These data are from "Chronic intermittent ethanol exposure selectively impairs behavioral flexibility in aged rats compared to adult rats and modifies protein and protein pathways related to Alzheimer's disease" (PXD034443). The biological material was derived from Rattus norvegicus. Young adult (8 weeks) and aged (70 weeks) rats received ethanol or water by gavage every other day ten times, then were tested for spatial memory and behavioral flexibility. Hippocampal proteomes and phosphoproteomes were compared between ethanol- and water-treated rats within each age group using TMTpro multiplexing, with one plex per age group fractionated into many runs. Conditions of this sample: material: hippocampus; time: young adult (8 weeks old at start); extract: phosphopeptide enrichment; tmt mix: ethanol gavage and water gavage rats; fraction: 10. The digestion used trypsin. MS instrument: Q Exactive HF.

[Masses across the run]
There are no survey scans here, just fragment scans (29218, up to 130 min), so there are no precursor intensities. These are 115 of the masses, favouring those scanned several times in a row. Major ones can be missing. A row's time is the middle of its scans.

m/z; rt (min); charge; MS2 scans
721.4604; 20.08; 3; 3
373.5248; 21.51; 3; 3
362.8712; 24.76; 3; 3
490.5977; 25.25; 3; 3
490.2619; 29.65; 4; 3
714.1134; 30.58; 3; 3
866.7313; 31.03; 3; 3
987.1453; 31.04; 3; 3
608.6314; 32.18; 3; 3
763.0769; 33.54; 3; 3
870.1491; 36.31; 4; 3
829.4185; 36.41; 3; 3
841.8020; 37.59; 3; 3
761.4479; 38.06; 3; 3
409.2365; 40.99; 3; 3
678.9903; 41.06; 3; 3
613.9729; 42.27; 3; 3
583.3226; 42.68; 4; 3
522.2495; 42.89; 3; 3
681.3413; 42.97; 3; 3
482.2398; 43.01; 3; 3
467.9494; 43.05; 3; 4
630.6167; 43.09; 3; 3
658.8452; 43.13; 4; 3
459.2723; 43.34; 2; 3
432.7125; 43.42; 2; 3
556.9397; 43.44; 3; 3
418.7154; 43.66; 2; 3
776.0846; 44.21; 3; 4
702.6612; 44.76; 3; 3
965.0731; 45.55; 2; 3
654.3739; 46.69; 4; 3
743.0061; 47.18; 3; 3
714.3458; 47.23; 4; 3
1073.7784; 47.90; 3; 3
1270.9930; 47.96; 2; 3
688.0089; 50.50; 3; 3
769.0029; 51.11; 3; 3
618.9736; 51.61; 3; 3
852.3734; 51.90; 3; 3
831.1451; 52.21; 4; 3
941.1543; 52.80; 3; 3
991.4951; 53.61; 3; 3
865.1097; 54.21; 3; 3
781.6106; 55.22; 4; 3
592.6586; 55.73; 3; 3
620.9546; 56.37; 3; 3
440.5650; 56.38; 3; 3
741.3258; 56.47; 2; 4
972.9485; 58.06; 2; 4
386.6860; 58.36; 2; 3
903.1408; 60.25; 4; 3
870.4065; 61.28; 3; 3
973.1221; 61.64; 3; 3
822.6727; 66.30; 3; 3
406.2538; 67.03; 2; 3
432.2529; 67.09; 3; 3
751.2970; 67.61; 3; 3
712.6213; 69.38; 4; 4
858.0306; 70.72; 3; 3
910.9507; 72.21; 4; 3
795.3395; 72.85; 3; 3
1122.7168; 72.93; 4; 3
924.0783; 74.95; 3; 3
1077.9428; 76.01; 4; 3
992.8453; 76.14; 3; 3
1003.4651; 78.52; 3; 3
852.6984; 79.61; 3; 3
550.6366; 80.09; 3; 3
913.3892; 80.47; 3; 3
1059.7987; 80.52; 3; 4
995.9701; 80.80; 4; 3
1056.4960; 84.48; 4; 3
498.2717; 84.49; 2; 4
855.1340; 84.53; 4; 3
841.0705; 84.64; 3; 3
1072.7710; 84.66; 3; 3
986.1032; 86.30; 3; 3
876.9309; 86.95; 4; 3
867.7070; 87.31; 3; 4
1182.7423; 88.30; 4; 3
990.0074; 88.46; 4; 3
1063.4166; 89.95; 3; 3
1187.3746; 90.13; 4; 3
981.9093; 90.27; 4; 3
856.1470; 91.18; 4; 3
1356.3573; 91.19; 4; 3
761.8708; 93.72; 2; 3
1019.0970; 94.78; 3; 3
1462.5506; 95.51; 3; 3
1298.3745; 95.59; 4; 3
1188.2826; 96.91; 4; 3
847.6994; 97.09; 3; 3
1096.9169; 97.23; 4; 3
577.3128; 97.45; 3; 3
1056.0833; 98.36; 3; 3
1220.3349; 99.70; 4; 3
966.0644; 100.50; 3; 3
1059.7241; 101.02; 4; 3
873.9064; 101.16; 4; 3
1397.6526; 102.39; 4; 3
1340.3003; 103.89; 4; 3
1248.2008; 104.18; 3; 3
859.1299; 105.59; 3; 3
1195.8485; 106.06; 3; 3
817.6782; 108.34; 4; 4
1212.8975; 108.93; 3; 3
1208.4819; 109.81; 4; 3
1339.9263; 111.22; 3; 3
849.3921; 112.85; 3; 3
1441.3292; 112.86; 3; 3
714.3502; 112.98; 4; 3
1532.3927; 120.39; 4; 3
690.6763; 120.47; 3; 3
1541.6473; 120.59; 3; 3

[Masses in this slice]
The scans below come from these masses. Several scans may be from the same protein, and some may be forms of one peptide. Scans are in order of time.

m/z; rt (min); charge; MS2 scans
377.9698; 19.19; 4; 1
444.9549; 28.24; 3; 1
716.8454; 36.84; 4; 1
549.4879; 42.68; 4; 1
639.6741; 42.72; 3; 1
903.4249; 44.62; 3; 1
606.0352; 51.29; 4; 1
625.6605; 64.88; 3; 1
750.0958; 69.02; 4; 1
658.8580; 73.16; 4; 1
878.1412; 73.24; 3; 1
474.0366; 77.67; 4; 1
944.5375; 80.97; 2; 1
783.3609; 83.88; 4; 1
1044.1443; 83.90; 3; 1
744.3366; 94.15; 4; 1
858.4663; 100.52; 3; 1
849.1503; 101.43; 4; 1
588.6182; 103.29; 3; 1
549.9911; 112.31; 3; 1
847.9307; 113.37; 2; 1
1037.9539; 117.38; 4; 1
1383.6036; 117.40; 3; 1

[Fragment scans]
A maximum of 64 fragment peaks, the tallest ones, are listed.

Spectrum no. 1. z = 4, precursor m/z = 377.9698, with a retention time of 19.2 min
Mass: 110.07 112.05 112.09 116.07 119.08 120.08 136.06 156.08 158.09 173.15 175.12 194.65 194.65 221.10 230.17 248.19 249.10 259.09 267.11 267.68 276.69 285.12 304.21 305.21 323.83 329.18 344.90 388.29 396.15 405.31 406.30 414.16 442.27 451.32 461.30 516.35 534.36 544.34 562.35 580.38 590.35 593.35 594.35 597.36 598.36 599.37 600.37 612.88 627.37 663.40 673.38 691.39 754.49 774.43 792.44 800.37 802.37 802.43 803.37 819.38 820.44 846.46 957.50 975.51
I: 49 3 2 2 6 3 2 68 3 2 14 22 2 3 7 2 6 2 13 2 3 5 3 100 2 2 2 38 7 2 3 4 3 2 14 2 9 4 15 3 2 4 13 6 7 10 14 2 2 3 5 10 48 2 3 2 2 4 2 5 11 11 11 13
First choice: TK[+304.2071]EK[+304.2071]EEH, 0.99
Annotation: {"imm H": 110.07, "y1": 156.08, "y2-18": 267.11, "b2^2+": 267.68, "y2": 285.12, "intact tag": 305.21, "y3-18": 396.15, "y3": 414.16, "b2-18": 516.35, "b2": 534.36, "b5^2+": 612.88, "b3": 663.40, "internal EK[+304.2071]E-18": 673.38, "internal EK[+304.2071]E": 691.39, "internal EK[+304.2071]EE": 820.44, "y4": 846.46, "y5-18": 957.50, "y5": 975.51}

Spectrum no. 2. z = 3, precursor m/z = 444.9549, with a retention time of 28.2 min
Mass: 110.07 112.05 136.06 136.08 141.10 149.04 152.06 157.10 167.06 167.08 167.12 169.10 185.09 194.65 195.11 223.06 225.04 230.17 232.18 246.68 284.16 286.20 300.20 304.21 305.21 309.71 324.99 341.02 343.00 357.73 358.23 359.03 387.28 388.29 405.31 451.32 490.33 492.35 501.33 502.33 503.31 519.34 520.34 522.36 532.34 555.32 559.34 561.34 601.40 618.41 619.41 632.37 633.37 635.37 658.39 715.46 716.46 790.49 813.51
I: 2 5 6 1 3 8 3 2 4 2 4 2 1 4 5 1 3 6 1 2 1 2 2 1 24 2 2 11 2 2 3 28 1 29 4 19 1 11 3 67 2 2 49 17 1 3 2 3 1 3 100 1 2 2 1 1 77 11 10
First choice: [+304.2071]-KSPPPAK[+304.2071], 0.60; K[+304.2071]SPPPAK[+304.2071], 0.30
Annotation for the leading candidate: {"internal PA-28": 141.10, "internal SP-28": 157.10, "internal SP-18": 167.08, "internal PP-28": 167.12, "internal PA": 169.10, "internal SP": 185.09, "internal PP": 195.11, "b3-18^2+": 300.20, "intact tag": 305.21, "b4^2+": 357.73, "a1": 405.31, "y1": 451.32, "a2": 492.35, "b2-18": 502.33, "b2-17": 503.31, "b2": 520.34, "y2": 522.36, "y3-18": 601.40, "y3": 619.41, "y4": 716.46, "y5": 813.51}

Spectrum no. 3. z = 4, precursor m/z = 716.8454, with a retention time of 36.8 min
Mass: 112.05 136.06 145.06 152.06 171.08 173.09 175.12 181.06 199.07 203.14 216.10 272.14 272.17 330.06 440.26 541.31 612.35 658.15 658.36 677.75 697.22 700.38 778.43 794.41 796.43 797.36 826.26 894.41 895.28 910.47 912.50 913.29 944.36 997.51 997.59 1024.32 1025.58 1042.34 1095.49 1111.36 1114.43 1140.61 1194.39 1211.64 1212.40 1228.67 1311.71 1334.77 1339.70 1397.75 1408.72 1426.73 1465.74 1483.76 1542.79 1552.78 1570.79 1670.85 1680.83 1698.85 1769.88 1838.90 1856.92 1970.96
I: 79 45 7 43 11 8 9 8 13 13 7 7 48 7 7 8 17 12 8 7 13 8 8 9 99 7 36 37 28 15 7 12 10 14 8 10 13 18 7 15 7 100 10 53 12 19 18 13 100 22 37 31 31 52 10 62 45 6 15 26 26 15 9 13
First choice: [+304.2071]-REHANIDAQSGSQASNPSATVS[+79.9663]PR, 0.98
Annotation: {"internal SG": 145.06, "internal AT": 173.09, "y1": 175.12, "internal QS": 216.10, "y2": 272.17, "y4-98": 440.26, "y5-98": 541.31, "y6-98": 612.35, "y8-98": 796.43, "y7": 797.36, "y8": 894.41, "y9-98": 910.47, "b5": 912.50, "y10-98": 997.51, "a6": 997.59, "b6": 1025.58, "y10": 1095.49, "b7": 1140.61, "b8": 1211.64, "a9": 1311.71, "b9": 1339.70, "b10-18": 1408.72, "b10": 1426.73, "b11-18": 1465.74, "b11": 1483.76, "a12": 1542.79, "b12-18": 1552.78, "b12": 1570.79, "a13": 1670.85, "b13-18": 1680.83, "b13": 1698.85, "b14": 1769.88, "b15-18": 1838.90, "b15": 1856.92, "b16": 1970.96}

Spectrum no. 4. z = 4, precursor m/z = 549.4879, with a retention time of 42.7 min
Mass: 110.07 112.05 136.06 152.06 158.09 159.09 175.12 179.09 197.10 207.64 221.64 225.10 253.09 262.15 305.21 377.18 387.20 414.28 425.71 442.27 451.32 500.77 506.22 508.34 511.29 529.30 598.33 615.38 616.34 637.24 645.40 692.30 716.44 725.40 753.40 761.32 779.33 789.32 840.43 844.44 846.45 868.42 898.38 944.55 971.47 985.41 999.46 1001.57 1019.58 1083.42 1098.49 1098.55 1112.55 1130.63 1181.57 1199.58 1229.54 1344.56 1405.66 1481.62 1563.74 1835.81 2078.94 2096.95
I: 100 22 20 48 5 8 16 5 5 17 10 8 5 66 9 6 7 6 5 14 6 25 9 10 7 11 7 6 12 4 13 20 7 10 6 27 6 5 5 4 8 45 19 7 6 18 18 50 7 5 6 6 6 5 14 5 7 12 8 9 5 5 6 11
First choice: [+304.2071]-HSSHDMLSHS[+79.9663]WEDSR, 0.95
Annotation: {"imm H": 110.07, "y1-17": 158.09, "imm W": 159.09, "y1": 175.12, "internal SH-28": 197.10, "b1^2+": 221.64, "internal SH": 225.10, "internal HD": 253.09, "y2": 262.15, "intact tag": 305.21, "y3": 377.18, "a1": 414.28, "b5-18^2+": 425.71, "b1": 442.27, "y4": 506.22, "b2-18": 511.29, "b2": 529.30, "b3-18": 598.33, "b3": 616.34, "y5": 692.30, "a4": 725.40, "b4": 753.40, "y6-98": 761.32, "a5": 840.43, "b5": 868.42, "y7-98": 898.38, "a6": 971.47, "y8-98": 985.41, "b6": 999.46, "y9-98": 1098.49, "b7": 1112.55, "b8-18": 1181.57, "b8": 1199.58, "y10-98": 1229.54, "y11-98": 1344.56, "b10-98": 1405.66, "y12-98": 1481.62, "b13-98": 1835.81}

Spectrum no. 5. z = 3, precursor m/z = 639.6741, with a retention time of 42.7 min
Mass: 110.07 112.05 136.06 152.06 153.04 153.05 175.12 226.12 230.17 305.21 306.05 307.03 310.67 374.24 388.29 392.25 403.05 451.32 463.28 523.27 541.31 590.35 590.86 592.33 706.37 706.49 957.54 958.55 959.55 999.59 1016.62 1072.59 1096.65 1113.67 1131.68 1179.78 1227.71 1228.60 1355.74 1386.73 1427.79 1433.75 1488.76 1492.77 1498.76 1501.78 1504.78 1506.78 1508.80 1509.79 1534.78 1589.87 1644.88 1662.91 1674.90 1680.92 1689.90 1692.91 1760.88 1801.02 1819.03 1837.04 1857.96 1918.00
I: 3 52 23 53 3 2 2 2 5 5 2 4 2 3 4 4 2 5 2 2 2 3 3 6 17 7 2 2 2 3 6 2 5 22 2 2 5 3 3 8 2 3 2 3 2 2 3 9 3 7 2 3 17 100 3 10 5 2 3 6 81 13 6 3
First choice: [+304.2071]-SAENPPSGS[+79.9663]VRK[+304.2071], 0.55; [+304.2071]-SAENPPS[+79.9663]GSVRK[+304.2071], 0.30
Annotation for the leading candidate: {"intact tag": 305.21, "b1": 392.25, "y1": 451.32, "b2": 463.28, "b3": 592.33, "b4": 706.37, "y3": 706.49, "y7-98": 1016.62, "y8-98": 1113.67, "y9-98": 1227.71, "y11-98": 1427.79}

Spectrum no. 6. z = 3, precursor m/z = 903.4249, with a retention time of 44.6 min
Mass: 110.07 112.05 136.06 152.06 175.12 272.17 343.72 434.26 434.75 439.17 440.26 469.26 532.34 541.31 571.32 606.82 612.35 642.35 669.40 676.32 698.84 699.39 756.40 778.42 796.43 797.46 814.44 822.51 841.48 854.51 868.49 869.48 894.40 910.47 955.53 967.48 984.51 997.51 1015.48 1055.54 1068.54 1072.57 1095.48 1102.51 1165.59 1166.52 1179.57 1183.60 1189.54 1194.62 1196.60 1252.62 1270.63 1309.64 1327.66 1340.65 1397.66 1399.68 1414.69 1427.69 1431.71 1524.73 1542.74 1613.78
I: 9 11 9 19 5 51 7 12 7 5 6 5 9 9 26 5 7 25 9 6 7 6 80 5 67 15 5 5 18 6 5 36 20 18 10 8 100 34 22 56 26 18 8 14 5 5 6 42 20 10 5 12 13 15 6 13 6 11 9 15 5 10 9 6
Relative to scan 3, the neutral mass is about 156.10 Da lighter. Shared peaks include scan 3's y1, y2, y8 and y10. Shifted by that mass: scan 3's b5 to 756.40 (b4 here), b6 to 869.48 (b5 here), b7 to 984.51 (b6 here), b8 to 1055.54 (b7 here), b9 to 1183.60 (b8 here).
First choice: [+304.2071]-EHANIDAQSGSQASNPSATVS[+79.9663]PR, 0.99
Annotation: {"imm H": 110.07, "y1": 175.12, "y2": 272.17, "b1": 434.26, "y3": 439.17, "y4-98": 440.26, "y5-98": 541.31, "b2": 571.32, "y6-98": 612.35, "b3": 642.35, "b11-18^2+": 698.84, "b4": 756.40, "y8-98": 796.43, "a5": 841.48, "b5": 869.48, "y8": 894.40, "y9-98": 910.47, "b6-17": 967.48, "b6": 984.51, "y10-98": 997.51, "b7": 1055.54, "y11-98": 1068.54, "y10": 1095.48, "b8-18": 1165.59, "y11": 1166.52, "b8": 1183.60, "y12-98": 1196.60, "b9-18": 1252.62, "b9": 1270.63, "b10-18": 1309.64, "b10": 1327.66, "y14-98": 1340.65, "b11-17": 1397.66, "b11": 1414.69, "y15-98": 1427.69, "b12-18": 1524.73, "b12": 1542.74, "b13": 1613.78}

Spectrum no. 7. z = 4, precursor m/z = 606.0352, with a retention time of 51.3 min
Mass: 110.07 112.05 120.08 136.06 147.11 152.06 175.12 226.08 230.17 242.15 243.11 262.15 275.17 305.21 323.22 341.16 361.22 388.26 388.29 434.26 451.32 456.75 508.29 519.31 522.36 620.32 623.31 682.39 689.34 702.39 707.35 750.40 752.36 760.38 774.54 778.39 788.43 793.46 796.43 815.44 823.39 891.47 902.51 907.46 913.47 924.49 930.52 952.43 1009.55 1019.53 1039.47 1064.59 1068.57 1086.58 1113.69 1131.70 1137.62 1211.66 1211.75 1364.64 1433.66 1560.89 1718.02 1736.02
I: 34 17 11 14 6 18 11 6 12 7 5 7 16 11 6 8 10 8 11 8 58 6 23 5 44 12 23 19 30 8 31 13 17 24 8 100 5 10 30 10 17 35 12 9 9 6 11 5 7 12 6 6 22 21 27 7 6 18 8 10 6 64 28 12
First choice: [+304.2071]-HTLHHSS[+79.9663]PTSEAEDFVSR, 0.65; [+304.2071]-HTLHHS[+79.9663]SPTSEAEDFVSR, 0.30
Annotation for the leading candidate: {"imm H": 110.07, "imm F": 120.08, "y1": 175.12, "y2": 262.15, "intact tag": 305.21, "y3": 361.22, "y4": 508.29, "y5": 623.31, "y6": 752.36, "b4": 793.46, "y7": 823.39, "b5": 930.52, "y8": 952.43, "y9": 1039.47, "b7-98": 1086.58, "b9-18": 1364.64}

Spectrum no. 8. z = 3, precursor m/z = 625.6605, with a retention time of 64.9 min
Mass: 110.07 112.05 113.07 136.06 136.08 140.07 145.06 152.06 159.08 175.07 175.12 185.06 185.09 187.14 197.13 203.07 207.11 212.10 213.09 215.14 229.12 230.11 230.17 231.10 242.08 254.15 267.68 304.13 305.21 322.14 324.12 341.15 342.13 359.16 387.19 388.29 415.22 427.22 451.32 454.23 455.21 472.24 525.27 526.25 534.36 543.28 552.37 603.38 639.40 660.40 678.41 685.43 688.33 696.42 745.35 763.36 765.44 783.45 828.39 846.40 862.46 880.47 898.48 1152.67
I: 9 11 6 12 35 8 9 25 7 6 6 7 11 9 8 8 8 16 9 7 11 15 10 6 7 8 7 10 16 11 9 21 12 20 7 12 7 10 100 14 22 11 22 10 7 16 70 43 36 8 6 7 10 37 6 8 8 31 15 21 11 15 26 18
First choice: QTEIAYGTLDSGSTK[+304.2071], 0.99
Annotation: {"imm Y": 136.08, "internal SG": 145.06, "internal GT": 159.08, "internal DS-28": 175.07, "internal DS-18": 185.06, "internal TL-28": 187.14, "internal TL-18": 197.13, "internal DS": 203.07, "b2-18": 212.10, "b2-17": 213.09, "internal TL": 215.14, "internal LD": 229.12, "b2": 230.11, "internal TE": 231.10, "y2-18^2+": 267.68, "internal YGT-18": 304.13, "intact tag": 305.21, "internal YGT": 322.14, "b3-18": 341.15, "b3-17": 342.13, "b3": 359.16, "internal GTLD": 387.19, "internal TEIA": 415.22, "y1": 451.32, "b4-18": 454.23, "b4-17": 455.21, "b4": 472.24, "b5-18": 525.27, "b5-17": 526.25, "y2-18": 534.36, "b5": 543.28, "y2": 552.37, "y3": 639.40, "y4-18": 678.41, "b6-18": 688.33, "y4": 696.42, "b7-18": 745.35, "b7": 763.36, "y5-18": 765.44, "y5": 783.45, "b8-18": 846.40, "y6-18": 880.47, "y6": 898.48}

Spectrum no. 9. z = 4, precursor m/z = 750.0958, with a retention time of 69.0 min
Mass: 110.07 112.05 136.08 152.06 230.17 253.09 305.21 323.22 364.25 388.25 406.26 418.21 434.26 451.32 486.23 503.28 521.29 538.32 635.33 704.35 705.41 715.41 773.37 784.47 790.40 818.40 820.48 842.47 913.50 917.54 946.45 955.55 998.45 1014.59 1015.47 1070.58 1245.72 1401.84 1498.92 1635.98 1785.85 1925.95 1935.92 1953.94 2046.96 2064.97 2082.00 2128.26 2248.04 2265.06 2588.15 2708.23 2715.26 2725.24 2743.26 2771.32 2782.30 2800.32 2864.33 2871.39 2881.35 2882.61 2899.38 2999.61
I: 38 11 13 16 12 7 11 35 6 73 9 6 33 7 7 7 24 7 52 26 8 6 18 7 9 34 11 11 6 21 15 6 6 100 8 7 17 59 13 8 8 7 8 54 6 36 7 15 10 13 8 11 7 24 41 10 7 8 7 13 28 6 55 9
First choice: not identified

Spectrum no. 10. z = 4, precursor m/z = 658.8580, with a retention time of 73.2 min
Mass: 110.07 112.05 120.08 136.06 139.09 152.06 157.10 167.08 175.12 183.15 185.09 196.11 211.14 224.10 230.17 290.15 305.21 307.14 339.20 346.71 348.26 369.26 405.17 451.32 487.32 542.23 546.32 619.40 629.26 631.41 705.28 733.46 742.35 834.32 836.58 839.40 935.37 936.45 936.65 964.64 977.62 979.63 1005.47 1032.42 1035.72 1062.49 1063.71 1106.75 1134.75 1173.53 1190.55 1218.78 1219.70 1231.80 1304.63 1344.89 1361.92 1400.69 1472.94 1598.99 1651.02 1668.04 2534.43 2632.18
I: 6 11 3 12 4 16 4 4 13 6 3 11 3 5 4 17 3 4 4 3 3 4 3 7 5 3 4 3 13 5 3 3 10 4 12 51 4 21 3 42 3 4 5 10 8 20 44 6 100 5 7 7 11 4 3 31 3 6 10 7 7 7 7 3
First choice: [+304.2071]-K[+304.2071]VQVAPLQGS[+79.9663]PPLSHDDR, 0.99
Annotation: {"imm H": 110.07, "y1": 175.12, "internal PL-28": 183.15, "internal PL": 211.14, "y2": 290.15, "intact tag": 305.21, "internal PLQ": 339.20, "b1^2+": 369.26, "y3": 405.17, "y4": 542.23, "y5": 629.26, "y6": 742.35, "b2": 836.58, "y7": 839.40, "y8": 936.45, "a3": 936.65, "b3": 964.64, "y9-98": 1005.47, "a4": 1035.72, "y10-98": 1062.49, "b4": 1063.71, "a5": 1106.75, "b5": 1134.75, "y11-98": 1190.55, "b6": 1231.80, "b7": 1344.89, "y13-98": 1400.69, "b8": 1472.94, "b10-98": 1598.99}

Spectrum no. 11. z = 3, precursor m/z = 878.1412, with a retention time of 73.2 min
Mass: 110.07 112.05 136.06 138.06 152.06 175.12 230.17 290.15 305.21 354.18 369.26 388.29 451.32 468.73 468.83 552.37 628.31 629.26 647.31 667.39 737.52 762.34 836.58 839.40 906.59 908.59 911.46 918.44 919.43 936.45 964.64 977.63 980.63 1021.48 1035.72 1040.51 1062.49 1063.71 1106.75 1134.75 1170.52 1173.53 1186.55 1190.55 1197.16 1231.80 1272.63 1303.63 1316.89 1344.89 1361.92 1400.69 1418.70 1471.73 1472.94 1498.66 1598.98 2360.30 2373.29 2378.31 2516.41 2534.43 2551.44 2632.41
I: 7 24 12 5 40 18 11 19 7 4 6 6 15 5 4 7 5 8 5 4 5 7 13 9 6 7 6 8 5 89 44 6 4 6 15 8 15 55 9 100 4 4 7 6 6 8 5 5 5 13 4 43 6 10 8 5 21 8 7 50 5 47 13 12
The same neutral mass as scan 10, at another charge and at about the same time. The peaks in common include scan 10's b6, b7, b8, y1, y2, y5, y7 and y8.
First choice: [+304.2071]-K[+304.2071]VQVAPLQGS[+79.9663]PPLSHDDR, 0.99
Annotation: {"imm H": 110.07, "y1": 175.12, "y2": 290.15, "intact tag": 305.21, "b1^2+": 369.26, "y8^2+": 468.73, "y5": 629.26, "internal PPLSHD": 647.31, "b1": 737.52, "b2": 836.58, "y7": 839.40, "y8-18": 918.44, "y8-17": 919.43, "y8": 936.45, "b3": 964.64, "a4": 1035.72, "y10-98": 1062.49, "b4": 1063.71, "a5": 1106.75, "b5": 1134.75, "y11-98": 1190.55, "b6": 1231.80, "y12-98": 1303.63, "a7": 1316.89, "b7": 1344.89, "y13-98": 1400.69, "y14-98": 1471.73, "b8": 1472.94, "y13": 1498.66, "b10-98": 1598.98, "b17-98": 2360.30, "p": 2632.41}

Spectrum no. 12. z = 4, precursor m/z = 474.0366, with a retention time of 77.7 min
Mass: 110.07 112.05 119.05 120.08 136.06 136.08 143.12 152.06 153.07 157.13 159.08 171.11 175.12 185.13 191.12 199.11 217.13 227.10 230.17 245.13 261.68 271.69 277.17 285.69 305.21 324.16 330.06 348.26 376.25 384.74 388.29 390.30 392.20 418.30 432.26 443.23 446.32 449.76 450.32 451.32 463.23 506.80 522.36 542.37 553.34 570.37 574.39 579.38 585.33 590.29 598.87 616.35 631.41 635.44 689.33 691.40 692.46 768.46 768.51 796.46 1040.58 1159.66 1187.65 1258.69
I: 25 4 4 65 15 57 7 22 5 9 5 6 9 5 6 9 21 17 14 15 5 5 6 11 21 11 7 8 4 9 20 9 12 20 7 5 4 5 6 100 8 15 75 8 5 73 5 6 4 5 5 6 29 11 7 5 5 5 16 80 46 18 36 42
First choice: K[+304.2071]HPEPFFALAK[+304.2071], 0.90
Annotation: {"imm H": 110.07, "imm F": 120.08, "internal AL-28": 157.13, "internal AL": 185.13, "internal PE-28": 199.11, "internal PF-28": 217.13, "internal PE": 227.10, "internal PF": 245.13, "y2^2+": 261.68, "b2-17^2+": 277.17, "b2^2+": 285.69, "intact tag": 305.21, "internal PEP": 324.16, "internal PFF": 392.20, "y1": 451.32, "internal PFFA": 463.23, "y2": 522.36, "a2": 542.37, "b2-17": 553.34, "b2": 570.37, "y3": 635.44, "internal PEPFFA": 689.33, "a4": 768.46, "b4": 796.46, "b6": 1040.58, "a7": 1159.66, "b7": 1187.65, "b8": 1258.69}

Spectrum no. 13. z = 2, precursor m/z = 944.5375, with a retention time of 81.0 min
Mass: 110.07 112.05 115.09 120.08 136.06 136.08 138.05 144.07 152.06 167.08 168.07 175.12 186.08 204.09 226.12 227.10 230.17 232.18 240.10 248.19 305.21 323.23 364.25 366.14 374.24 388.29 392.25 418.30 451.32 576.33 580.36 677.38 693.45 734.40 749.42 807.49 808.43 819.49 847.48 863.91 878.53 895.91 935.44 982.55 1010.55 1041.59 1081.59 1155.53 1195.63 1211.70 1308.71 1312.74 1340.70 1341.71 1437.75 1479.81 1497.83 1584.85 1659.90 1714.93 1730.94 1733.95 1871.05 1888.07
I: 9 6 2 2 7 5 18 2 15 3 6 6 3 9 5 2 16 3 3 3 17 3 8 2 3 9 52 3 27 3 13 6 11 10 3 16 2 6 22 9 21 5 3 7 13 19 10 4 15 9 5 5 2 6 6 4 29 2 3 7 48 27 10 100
First choice: [+304.2071]-SPSTGLYANLEK[+304.2071], 0.99
Annotation: {"imm Y": 136.08, "intact tag": 305.21, "a1": 364.25, "b1": 392.25, "y1": 451.32, "b3": 576.33, "y2": 580.36, "b4": 677.38, "y3": 693.45, "b5": 734.40, "y4": 807.49, "a6": 819.49, "b6": 847.48, "y5": 878.53, "a7": 982.55, "b7": 1010.55, "y6": 1041.59, "b8": 1081.59, "b9": 1195.63, "y8": 1211.70, "b10": 1308.71, "y9": 1312.74, "b11": 1437.75, "y11-17": 1479.81, "p": 1888.07}

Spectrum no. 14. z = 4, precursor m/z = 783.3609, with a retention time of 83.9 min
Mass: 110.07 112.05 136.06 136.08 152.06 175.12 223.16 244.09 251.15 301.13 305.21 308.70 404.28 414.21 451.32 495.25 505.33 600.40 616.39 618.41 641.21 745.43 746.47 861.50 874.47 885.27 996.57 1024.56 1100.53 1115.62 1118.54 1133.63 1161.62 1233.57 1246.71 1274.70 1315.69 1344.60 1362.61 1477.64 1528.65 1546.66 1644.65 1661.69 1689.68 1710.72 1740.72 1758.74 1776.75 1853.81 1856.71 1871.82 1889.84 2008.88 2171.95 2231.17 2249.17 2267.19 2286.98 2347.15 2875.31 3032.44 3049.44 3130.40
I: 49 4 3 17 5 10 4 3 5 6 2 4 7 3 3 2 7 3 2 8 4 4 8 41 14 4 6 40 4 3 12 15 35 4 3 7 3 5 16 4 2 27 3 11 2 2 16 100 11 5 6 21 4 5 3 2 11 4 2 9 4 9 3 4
First choice: [+304.2071]-VTLQDYHLPDS[+79.9663]DEDEDEETAIRR, 0.99
Annotation: {"imm H": 110.07, "imm Y": 136.08, "y1": 175.12, "internal HL-28": 223.16, "internal QD": 244.09, "internal HL": 251.15, "internal YH": 301.13, "intact tag": 305.21, "y5^2+": 308.70, "b1": 404.28, "internal YHL": 414.21, "y8^2+": 495.25, "b2": 505.33, "b3-18": 600.40, "y5": 616.39, "b3": 618.41, "y6": 745.43, "b4": 746.47, "b5": 861.50, "y7": 874.47, "a6": 996.57, "b6": 1024.56, "y9-18": 1100.53, "y9": 1118.54, "a7": 1133.63, "b7": 1161.62, "y10": 1233.57, "a8": 1246.71, "b8": 1274.70, "y11-18": 1344.60, "y11": 1362.61, "y12": 1477.64, "y13-98": 1546.66, "y14-98": 1661.69, "y15-98": 1758.74, "y15": 1856.71, "y16-98": 1871.82, "y17-98": 2008.88, "y18-98": 2171.95, "y19-98": 2286.98, "p": 3130.40}

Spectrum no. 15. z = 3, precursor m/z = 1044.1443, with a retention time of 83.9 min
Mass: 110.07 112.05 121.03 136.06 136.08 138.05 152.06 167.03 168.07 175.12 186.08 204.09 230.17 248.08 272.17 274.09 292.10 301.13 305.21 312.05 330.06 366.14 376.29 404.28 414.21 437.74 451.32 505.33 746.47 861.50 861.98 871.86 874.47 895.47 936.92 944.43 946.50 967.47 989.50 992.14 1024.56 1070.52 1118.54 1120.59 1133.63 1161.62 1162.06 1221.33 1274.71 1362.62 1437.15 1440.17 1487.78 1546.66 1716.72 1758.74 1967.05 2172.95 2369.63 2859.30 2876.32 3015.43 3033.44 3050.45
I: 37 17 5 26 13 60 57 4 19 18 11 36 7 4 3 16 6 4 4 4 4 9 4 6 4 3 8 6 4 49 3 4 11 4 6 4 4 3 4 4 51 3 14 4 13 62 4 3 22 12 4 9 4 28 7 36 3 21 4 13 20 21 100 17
The same neutral mass as scan 14, at another charge and at about the same time. Shared peaks include scan 14's b5, b6, b7, b8, y1, y7, y9 and y11.
First choice: [+304.2071]-VTLQDYHLPDS[+79.9663]DEDEDEETAIRR, 0.99
Annotation: {"imm H": 110.07, "imm Y": 136.08, "y1": 175.12, "intact tag": 305.21, "a1": 376.29, "b1": 404.28, "internal YHL": 414.21, "y7^2+": 437.74, "b2": 505.33, "b4": 746.47, "b5": 861.50, "y7": 874.47, "y8": 989.50, "b6": 1024.56, "y9": 1118.54, "a7": 1133.63, "b7": 1161.62, "b8": 1274.71, "y11": 1362.62, "y13-98": 1546.66, "y15-98": 1758.74}

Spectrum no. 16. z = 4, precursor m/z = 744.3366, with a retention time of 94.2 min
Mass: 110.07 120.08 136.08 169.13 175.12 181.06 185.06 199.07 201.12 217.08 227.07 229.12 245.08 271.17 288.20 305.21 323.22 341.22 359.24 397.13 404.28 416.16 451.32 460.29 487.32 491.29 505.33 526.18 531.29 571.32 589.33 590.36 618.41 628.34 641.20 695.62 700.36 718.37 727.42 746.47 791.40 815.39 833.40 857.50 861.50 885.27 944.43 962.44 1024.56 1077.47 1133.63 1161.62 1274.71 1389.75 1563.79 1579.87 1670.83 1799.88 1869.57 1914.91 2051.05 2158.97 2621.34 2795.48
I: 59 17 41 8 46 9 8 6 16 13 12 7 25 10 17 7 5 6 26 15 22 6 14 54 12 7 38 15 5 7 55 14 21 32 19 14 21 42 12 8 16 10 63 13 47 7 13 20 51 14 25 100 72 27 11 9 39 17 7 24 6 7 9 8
Compared with scan 15, this peptide measures about 156.09 Da lighter. Shared peaks include that scan's b1, b2, b4, b5, b6, b7, b8 and y1. Shifted by that mass: that scan's y7 to 718.37 (y6 here), y8 to 833.40 (y7 here), y9 to 962.44 (y8 here).
First choice: [+304.2071]-VTLQDYHLPDS[+79.9663]DEDEDEETAIR, 0.99
Annotation: {"imm H": 110.07, "imm Y": 136.08, "y1": 175.12, "internal DE-28": 217.08, "internal DE-18": 227.07, "internal DE": 245.08, "y2-17": 271.17, "y2": 288.20, "intact tag": 305.21, "y3": 359.24, "b1": 404.28, "internal DYH": 416.16, "y4": 460.29, "b2-18": 487.32, "b2": 505.33, "y5-18": 571.32, "y5": 589.33, "b3": 618.41, "y6-18": 700.36, "y6": 718.37, "b4": 746.47, "y7-18": 815.39, "y7": 833.40, "b5": 861.50, "y8-18": 944.43, "y8": 962.44, "b6": 1024.56, "y9": 1077.47, "a7": 1133.63, "b7": 1161.62, "b8": 1274.71, "b12-98": 1670.83, "b13-98": 1799.88, "b14-98": 1914.91, "b16-98": 2158.97}

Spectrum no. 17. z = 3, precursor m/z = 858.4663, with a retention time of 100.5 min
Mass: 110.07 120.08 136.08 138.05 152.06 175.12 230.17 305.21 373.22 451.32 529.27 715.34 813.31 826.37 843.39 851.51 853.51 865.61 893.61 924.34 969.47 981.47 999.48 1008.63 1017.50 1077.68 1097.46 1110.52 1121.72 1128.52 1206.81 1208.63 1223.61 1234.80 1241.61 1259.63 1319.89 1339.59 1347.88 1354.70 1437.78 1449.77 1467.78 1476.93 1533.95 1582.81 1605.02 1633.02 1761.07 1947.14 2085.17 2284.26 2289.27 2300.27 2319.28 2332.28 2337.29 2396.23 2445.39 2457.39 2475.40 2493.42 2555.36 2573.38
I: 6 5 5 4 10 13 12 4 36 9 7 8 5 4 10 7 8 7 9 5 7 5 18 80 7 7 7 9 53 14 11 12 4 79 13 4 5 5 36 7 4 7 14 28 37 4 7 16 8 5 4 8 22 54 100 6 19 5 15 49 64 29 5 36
First choice: [+304.2071]-K[+304.2071]GVDLLLEGVQGESS[+79.9663]PTR, 0.85; [+304.2071]-K[+304.2071]GVDLLLEGVQGES[+79.9663]SPTR, 0.15
Annotation for the leading candidate: {"y1": 175.12, "intact tag": 305.21, "y3": 373.22, "y5-98": 529.27, "y7-98": 715.34, "y7": 813.31, "y8-98": 843.39, "a3": 865.61, "b3": 893.61, "y8-17": 924.34, "y10-98": 999.48, "b4": 1008.63, "y10": 1097.46, "b5": 1121.72, "y11-98": 1128.52, "a6": 1206.81, "b6": 1234.80, "y12-98": 1241.61, "a7": 1319.89, "y12": 1339.59, "b7": 1347.88, "y13-98": 1354.70, "y14-98": 1467.78, "b8": 1476.93, "b9": 1533.95, "y15-98": 1582.81, "a10": 1605.02, "b10": 1633.02, "b11": 1761.07, "b13": 1947.14, "p": 2573.38}

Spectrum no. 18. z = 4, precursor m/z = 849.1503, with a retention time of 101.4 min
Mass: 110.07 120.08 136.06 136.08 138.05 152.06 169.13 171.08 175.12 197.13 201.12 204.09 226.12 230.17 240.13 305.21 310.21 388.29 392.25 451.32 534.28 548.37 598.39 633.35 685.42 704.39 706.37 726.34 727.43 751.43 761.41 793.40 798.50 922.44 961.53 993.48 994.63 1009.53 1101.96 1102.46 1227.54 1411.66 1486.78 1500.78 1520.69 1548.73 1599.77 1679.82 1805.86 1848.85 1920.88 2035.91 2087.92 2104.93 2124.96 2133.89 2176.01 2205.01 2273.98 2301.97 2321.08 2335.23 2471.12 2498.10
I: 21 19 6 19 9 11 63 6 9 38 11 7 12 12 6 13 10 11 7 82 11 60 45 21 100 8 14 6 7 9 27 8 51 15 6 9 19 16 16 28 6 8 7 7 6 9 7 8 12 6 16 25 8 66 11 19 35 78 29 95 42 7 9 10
First choice: [+304.2071]-SQGESEAQDSISRGS[+79.9663]DDS[+79.9663]VPVISFK[+304.2071], 0.55; [+304.2071]-SQGESEAQDS[+79.9663]ISRGSDDS[+79.9663]VPVISFK[+304.2071], 0.25; [+304.2071]-SQGESEAQDSIS[+79.9663]RGSDDS[+79.9663]VPVISFK[+304.2071], 0.15
Annotation for the leading candidate: {"imm F": 120.08, "internal VP-28": 169.13, "internal VP": 197.13, "internal SI": 201.12, "intact tag": 305.21, "internal PVI": 310.21, "b1": 392.25, "y1": 451.32, "y2": 598.39, "y3": 685.42, "b4": 706.37, "b5": 793.40, "y4": 798.50, "b6": 922.44, "b7": 993.48, "y6": 994.63, "b18-98^2+": 1101.96, "b18-98^2+ M+1": 1102.46, "b13": 1679.82, "b15-98": 1805.86, "b16-98": 1920.88, "b17-98": 2035.91, "b17": 2133.89, "b19-98": 2301.97, "b21-98": 2498.10}

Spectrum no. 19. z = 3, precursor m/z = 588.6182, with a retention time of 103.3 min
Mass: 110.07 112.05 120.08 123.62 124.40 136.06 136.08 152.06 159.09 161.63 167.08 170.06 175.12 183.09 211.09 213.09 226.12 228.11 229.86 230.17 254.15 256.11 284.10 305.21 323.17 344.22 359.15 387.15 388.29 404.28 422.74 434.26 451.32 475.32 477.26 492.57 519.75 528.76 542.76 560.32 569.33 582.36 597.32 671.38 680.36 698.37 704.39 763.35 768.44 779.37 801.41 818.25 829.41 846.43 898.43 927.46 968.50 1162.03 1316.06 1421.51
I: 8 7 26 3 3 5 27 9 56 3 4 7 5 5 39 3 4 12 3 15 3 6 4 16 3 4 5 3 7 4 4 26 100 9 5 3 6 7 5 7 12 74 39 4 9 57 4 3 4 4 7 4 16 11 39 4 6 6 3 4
First choice: [+304.2071]-EYTMS[+79.9663]WMK[+304.2071], 0.99
Annotation: {"imm Y": 136.08, "imm W": 159.09, "intact tag": 305.21, "b1": 434.26, "y1": 451.32, "a2": 569.33, "y2": 582.36, "b2": 597.32, "b3-18": 680.36, "b3": 698.37, "y3": 768.44, "a4": 801.41, "b4": 829.41, "b5-98": 898.43, "y5-98": 968.50}

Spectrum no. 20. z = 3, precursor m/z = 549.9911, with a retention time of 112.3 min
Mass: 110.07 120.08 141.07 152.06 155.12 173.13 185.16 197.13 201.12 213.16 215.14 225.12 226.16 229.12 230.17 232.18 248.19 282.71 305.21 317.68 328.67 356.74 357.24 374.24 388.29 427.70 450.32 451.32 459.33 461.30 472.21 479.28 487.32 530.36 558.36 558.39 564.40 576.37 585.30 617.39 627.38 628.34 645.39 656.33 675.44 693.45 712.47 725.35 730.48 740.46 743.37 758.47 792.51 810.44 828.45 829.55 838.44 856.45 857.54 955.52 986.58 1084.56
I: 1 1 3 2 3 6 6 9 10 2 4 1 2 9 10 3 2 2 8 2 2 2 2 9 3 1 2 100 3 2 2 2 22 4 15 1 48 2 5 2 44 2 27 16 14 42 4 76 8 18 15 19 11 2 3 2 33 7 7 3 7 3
First choice: [+304.2071]-S[+79.9663]LASLVEIK[+304.2071], 0.99
Annotation: {"internal SL-28": 173.13, "internal LV-28": 185.16, "internal SL": 201.12, "internal LV": 213.16, "y1^2+": 226.16, "internal VE": 229.12, "y2^2+": 282.71, "intact tag": 305.21, "y1": 451.32, "b1": 472.21, "b2-98": 487.32, "b3-98": 558.36, "y2": 564.40, "b2": 585.30, "a3": 628.34, "b4-98": 645.39, "b3": 656.33, "y3-18": 675.44, "y3": 693.45, "b4-18": 725.35, "b4": 743.37, "b5-98": 758.47, "y4": 792.51, "a5": 828.45, "b5-18": 838.44, "b5": 856.45, "b6-98": 857.54, "b6": 955.52, "b7-98": 986.58, "b7": 1084.56}

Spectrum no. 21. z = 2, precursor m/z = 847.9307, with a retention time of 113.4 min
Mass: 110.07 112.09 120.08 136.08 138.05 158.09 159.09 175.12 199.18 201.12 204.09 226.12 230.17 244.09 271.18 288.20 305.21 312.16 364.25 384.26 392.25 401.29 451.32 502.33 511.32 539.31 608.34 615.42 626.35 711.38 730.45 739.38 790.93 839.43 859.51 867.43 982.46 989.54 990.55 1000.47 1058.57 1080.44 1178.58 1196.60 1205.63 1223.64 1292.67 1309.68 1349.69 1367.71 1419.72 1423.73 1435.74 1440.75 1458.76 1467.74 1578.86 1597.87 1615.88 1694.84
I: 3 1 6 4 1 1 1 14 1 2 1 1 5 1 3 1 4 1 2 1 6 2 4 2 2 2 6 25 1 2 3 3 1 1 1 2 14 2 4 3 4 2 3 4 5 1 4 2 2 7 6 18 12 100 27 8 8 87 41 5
First choice: [+304.2071]-SFS[+79.9663]MQDLTLIR, 0.99
Annotation: {"imm R-17": 112.09, "imm F": 120.08, "y1-17": 158.09, "y1": 175.12, "y2-17": 271.18, "y2": 288.20, "intact tag": 305.21, "a1": 364.25, "y3-17": 384.26, "b1": 392.25, "y3": 401.29, "y4": 502.33, "a2": 511.32, "b2": 539.31, "b3-98": 608.34, "y5": 615.42, "y6": 730.45, "b4-98": 739.38, "b5-98": 867.43, "b6-98": 982.46, "y8": 989.54, "y9-98": 1058.57, "b6": 1080.44, "b8-98": 1196.60, "y10-98": 1205.63, "b9-98": 1309.68, "p": 1694.84}

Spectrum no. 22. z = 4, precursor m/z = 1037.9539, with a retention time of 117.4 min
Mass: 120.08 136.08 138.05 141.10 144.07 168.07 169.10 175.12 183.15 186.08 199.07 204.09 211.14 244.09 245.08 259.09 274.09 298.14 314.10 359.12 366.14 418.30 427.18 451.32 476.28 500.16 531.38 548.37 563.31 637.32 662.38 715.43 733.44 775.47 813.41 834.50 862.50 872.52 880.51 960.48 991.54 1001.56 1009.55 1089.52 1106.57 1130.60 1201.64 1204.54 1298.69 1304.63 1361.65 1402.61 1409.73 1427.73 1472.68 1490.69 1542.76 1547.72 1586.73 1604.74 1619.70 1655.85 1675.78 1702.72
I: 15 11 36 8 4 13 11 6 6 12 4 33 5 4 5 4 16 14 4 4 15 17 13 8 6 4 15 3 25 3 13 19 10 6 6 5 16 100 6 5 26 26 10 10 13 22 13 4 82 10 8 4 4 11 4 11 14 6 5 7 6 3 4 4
First choice: [+304.2071]-LIS[+79.9663]DFEDT[+79.9663]DGEGGAYTDNELDEPAEEPLVSSITR, 0.80; [+304.2071]-LIS[+79.9663]DFEDTDGEGGAYT[+79.9663]DNELDEPAEEPLVSSITR, 0.10; [+304.2071]-LIS[+79.9663]DFEDTDGEGGAY[+79.9663]TDNELDEPAEEPLVSSITR, 0.10
Annotation for the leading candidate: {"imm F": 120.08, "imm Y": 136.08, "internal PA-28": 141.10, "internal PA": 169.10, "y1": 175.12, "internal PL-28": 183.15, "internal PL": 211.14, "internal NE": 244.09, "internal ED": 245.08, "internal EE": 259.09, "internal EPA": 298.14, "internal DNE": 359.12, "b1": 418.30, "internal EPAE": 427.18, "y4": 476.28, "b2": 531.38, "y5": 563.31, "internal PAEEPL": 637.32, "y6": 662.38, "b4-98": 715.43, "y7": 775.47, "b4": 813.41, "b5-98": 862.50, "y8": 872.52, "b5": 960.48, "b6-98": 991.54, "y9": 1001.56, "b6": 1089.52, "b7-98": 1106.57, "y10": 1130.60, "y11": 1201.64, "b7": 1204.54, "y12": 1298.69, "b9-98": 1402.61, "y13-18": 1409.73, "y13": 1427.73, "y14": 1542.76, "y30-98^2+": 1619.70, "y15": 1655.85, "b13-98": 1702.72}

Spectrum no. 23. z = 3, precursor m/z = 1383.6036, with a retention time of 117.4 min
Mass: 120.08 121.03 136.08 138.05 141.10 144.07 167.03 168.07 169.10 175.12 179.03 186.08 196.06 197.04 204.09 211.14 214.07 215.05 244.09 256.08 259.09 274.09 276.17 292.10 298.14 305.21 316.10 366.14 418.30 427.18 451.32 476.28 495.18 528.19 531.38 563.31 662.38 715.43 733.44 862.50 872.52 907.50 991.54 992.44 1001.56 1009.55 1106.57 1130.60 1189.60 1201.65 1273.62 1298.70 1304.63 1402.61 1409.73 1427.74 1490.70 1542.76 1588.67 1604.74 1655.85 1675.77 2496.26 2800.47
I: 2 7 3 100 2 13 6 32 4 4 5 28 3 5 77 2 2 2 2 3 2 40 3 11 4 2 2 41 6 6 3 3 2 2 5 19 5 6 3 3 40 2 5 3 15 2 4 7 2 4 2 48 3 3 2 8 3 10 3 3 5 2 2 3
First choice: [+304.2071]-LIS[+79.9663]DFEDT[+79.9663]DGEGGAYTDNELDEPAEEPLVSSITR, 0.85; [+304.2071]-LIS[+79.9663]DFEDTDGEGGAYT[+79.9663]DNELDEPAEEPLVSSITR, 0.10
Annotation for the leading candidate: {"imm F": 120.08, "imm Y": 136.08, "y1": 175.12, "internal GEG": 244.09, "y2": 276.17, "internal EPA": 298.14, "intact tag": 305.21, "b1": 418.30, "internal EPAE": 427.18, "y4": 476.28, "b2": 531.38, "y5": 563.31, "y6": 662.38, "b4-98": 715.43, "b5-98": 862.50, "y8": 872.52, "b6-98": 991.54, "y9": 1001.56, "b7-98": 1106.57, "y10": 1130.60, "y11": 1201.65, "y12": 1298.70, "b9-98": 1402.61, "y13-18": 1409.73, "y13": 1427.74, "y14": 1542.76, "b11-98": 1588.67, "y15": 1655.85}

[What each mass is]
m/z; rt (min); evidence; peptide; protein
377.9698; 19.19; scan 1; TK[+304.2071]EK[+304.2071]EEH; Sirt2
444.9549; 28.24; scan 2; [+304.2071]-KSPPPAK[+304.2071] (site uncertain); Sirt2
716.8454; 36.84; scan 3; [+304.2071]-REHANIDAQSGSQASNPSATVS[+79.9663]PR; Sirt2
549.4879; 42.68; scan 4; [+304.2071]-HSSHDMLSHS[+79.9663]WEDSR; Tjp2
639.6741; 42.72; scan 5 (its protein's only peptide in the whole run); [+304.2071]-SAENPPSGS[+79.9663]VRK[+304.2071] (site uncertain); Morf4l2 (rests on one peptide)
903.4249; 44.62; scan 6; [+304.2071]-EHANIDAQSGSQASNPSATVS[+79.9663]PR; Sirt2
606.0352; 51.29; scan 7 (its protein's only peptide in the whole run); [+304.2071]-HTLHHSS[+79.9663]PTSEAEDFVSR (site uncertain); Unc5a (rests on one peptide)
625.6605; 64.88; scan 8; QTEIAYGTLDSGSTK[+304.2071]; Gria2 (or a close relative)
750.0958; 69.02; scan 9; no label; -
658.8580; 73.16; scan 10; [+304.2071]-K[+304.2071]VQVAPLQGS[+79.9663]PPLSHDDR; Tjp2
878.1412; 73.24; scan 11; [+304.2071]-K[+304.2071]VQVAPLQGS[+79.9663]PPLSHDDR; Tjp2
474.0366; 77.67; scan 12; K[+304.2071]HPEPFFALAK[+304.2071]; Sirt2
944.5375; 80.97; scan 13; [+304.2071]-SPSTGLYANLEK[+304.2071]; Sirt2
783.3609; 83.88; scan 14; [+304.2071]-VTLQDYHLPDS[+79.9663]DEDEDEETAIRR; Zfyve19
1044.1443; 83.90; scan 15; [+304.2071]-VTLQDYHLPDS[+79.9663]DEDEDEETAIRR; Zfyve19
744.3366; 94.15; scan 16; [+304.2071]-VTLQDYHLPDS[+79.9663]DEDEDEETAIR; Zfyve19
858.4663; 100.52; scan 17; [+304.2071]-K[+304.2071]GVDLLLEGVQGESS[+79.9663]PTR (site uncertain); Rps6kc1
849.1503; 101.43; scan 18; [+304.2071]-SQGESEAQDSISRGS[+79.9663]DDS[+79.9663]VPVISFK[+304.2071] (site uncertain); Rps6kc1
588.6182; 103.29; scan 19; [+304.2071]-EYTMS[+79.9663]WMK[+304.2071]; Sirt2
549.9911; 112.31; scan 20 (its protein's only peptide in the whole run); [+304.2071]-S[+79.9663]LASLVEIK[+304.2071]; Kif21b (rests on one peptide)
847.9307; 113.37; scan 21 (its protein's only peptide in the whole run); [+304.2071]-SFS[+79.9663]MQDLTLIR; Reep2 (rests on one peptide)
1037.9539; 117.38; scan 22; [+304.2071]-LIS[+79.9663]DFEDT[+79.9663]DGEGGAYTDNELDEPAEEPLVSSITR (site uncertain); Tjp2
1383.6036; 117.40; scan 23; [+304.2071]-LIS[+79.9663]DFEDT[+79.9663]DGEGGAYTDNELDEPAEEPLVSSITR (site uncertain); Tjp2

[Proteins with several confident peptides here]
- Scans 1, 2, 3, 6, 12, 13 and 19: 7 peptides of NAD-dependent protein deacetylase sirtuin-2 (Sirt2, Q5RJQ4). These scans cover residues 61-72, 89-99, 166-173, 309-339 and 344-350 of its 350 residues.
- Scans 4, 10, 11, 22 and 23: 3 peptides of Tight junction protein 2 (Tjp2, A0ABK0LFN1). These scans cover residues 166-183, 206-220 and 966-999 of its 1234 residues.
- Scans 14, 15 and 16: 2 peptides of Zinc finger FYVE-type containing 19 (Zfyve19, A0A8I6GL48). These scans cover residues 309-331 of its 427 residues.
- Scans 17 and 18: 2 peptides of Ribosomal protein S6 kinase delta-1 (Rps6kc1, A0A0G2KB60). These scans cover residues 267-284 and 645-669 of its 1045 residues.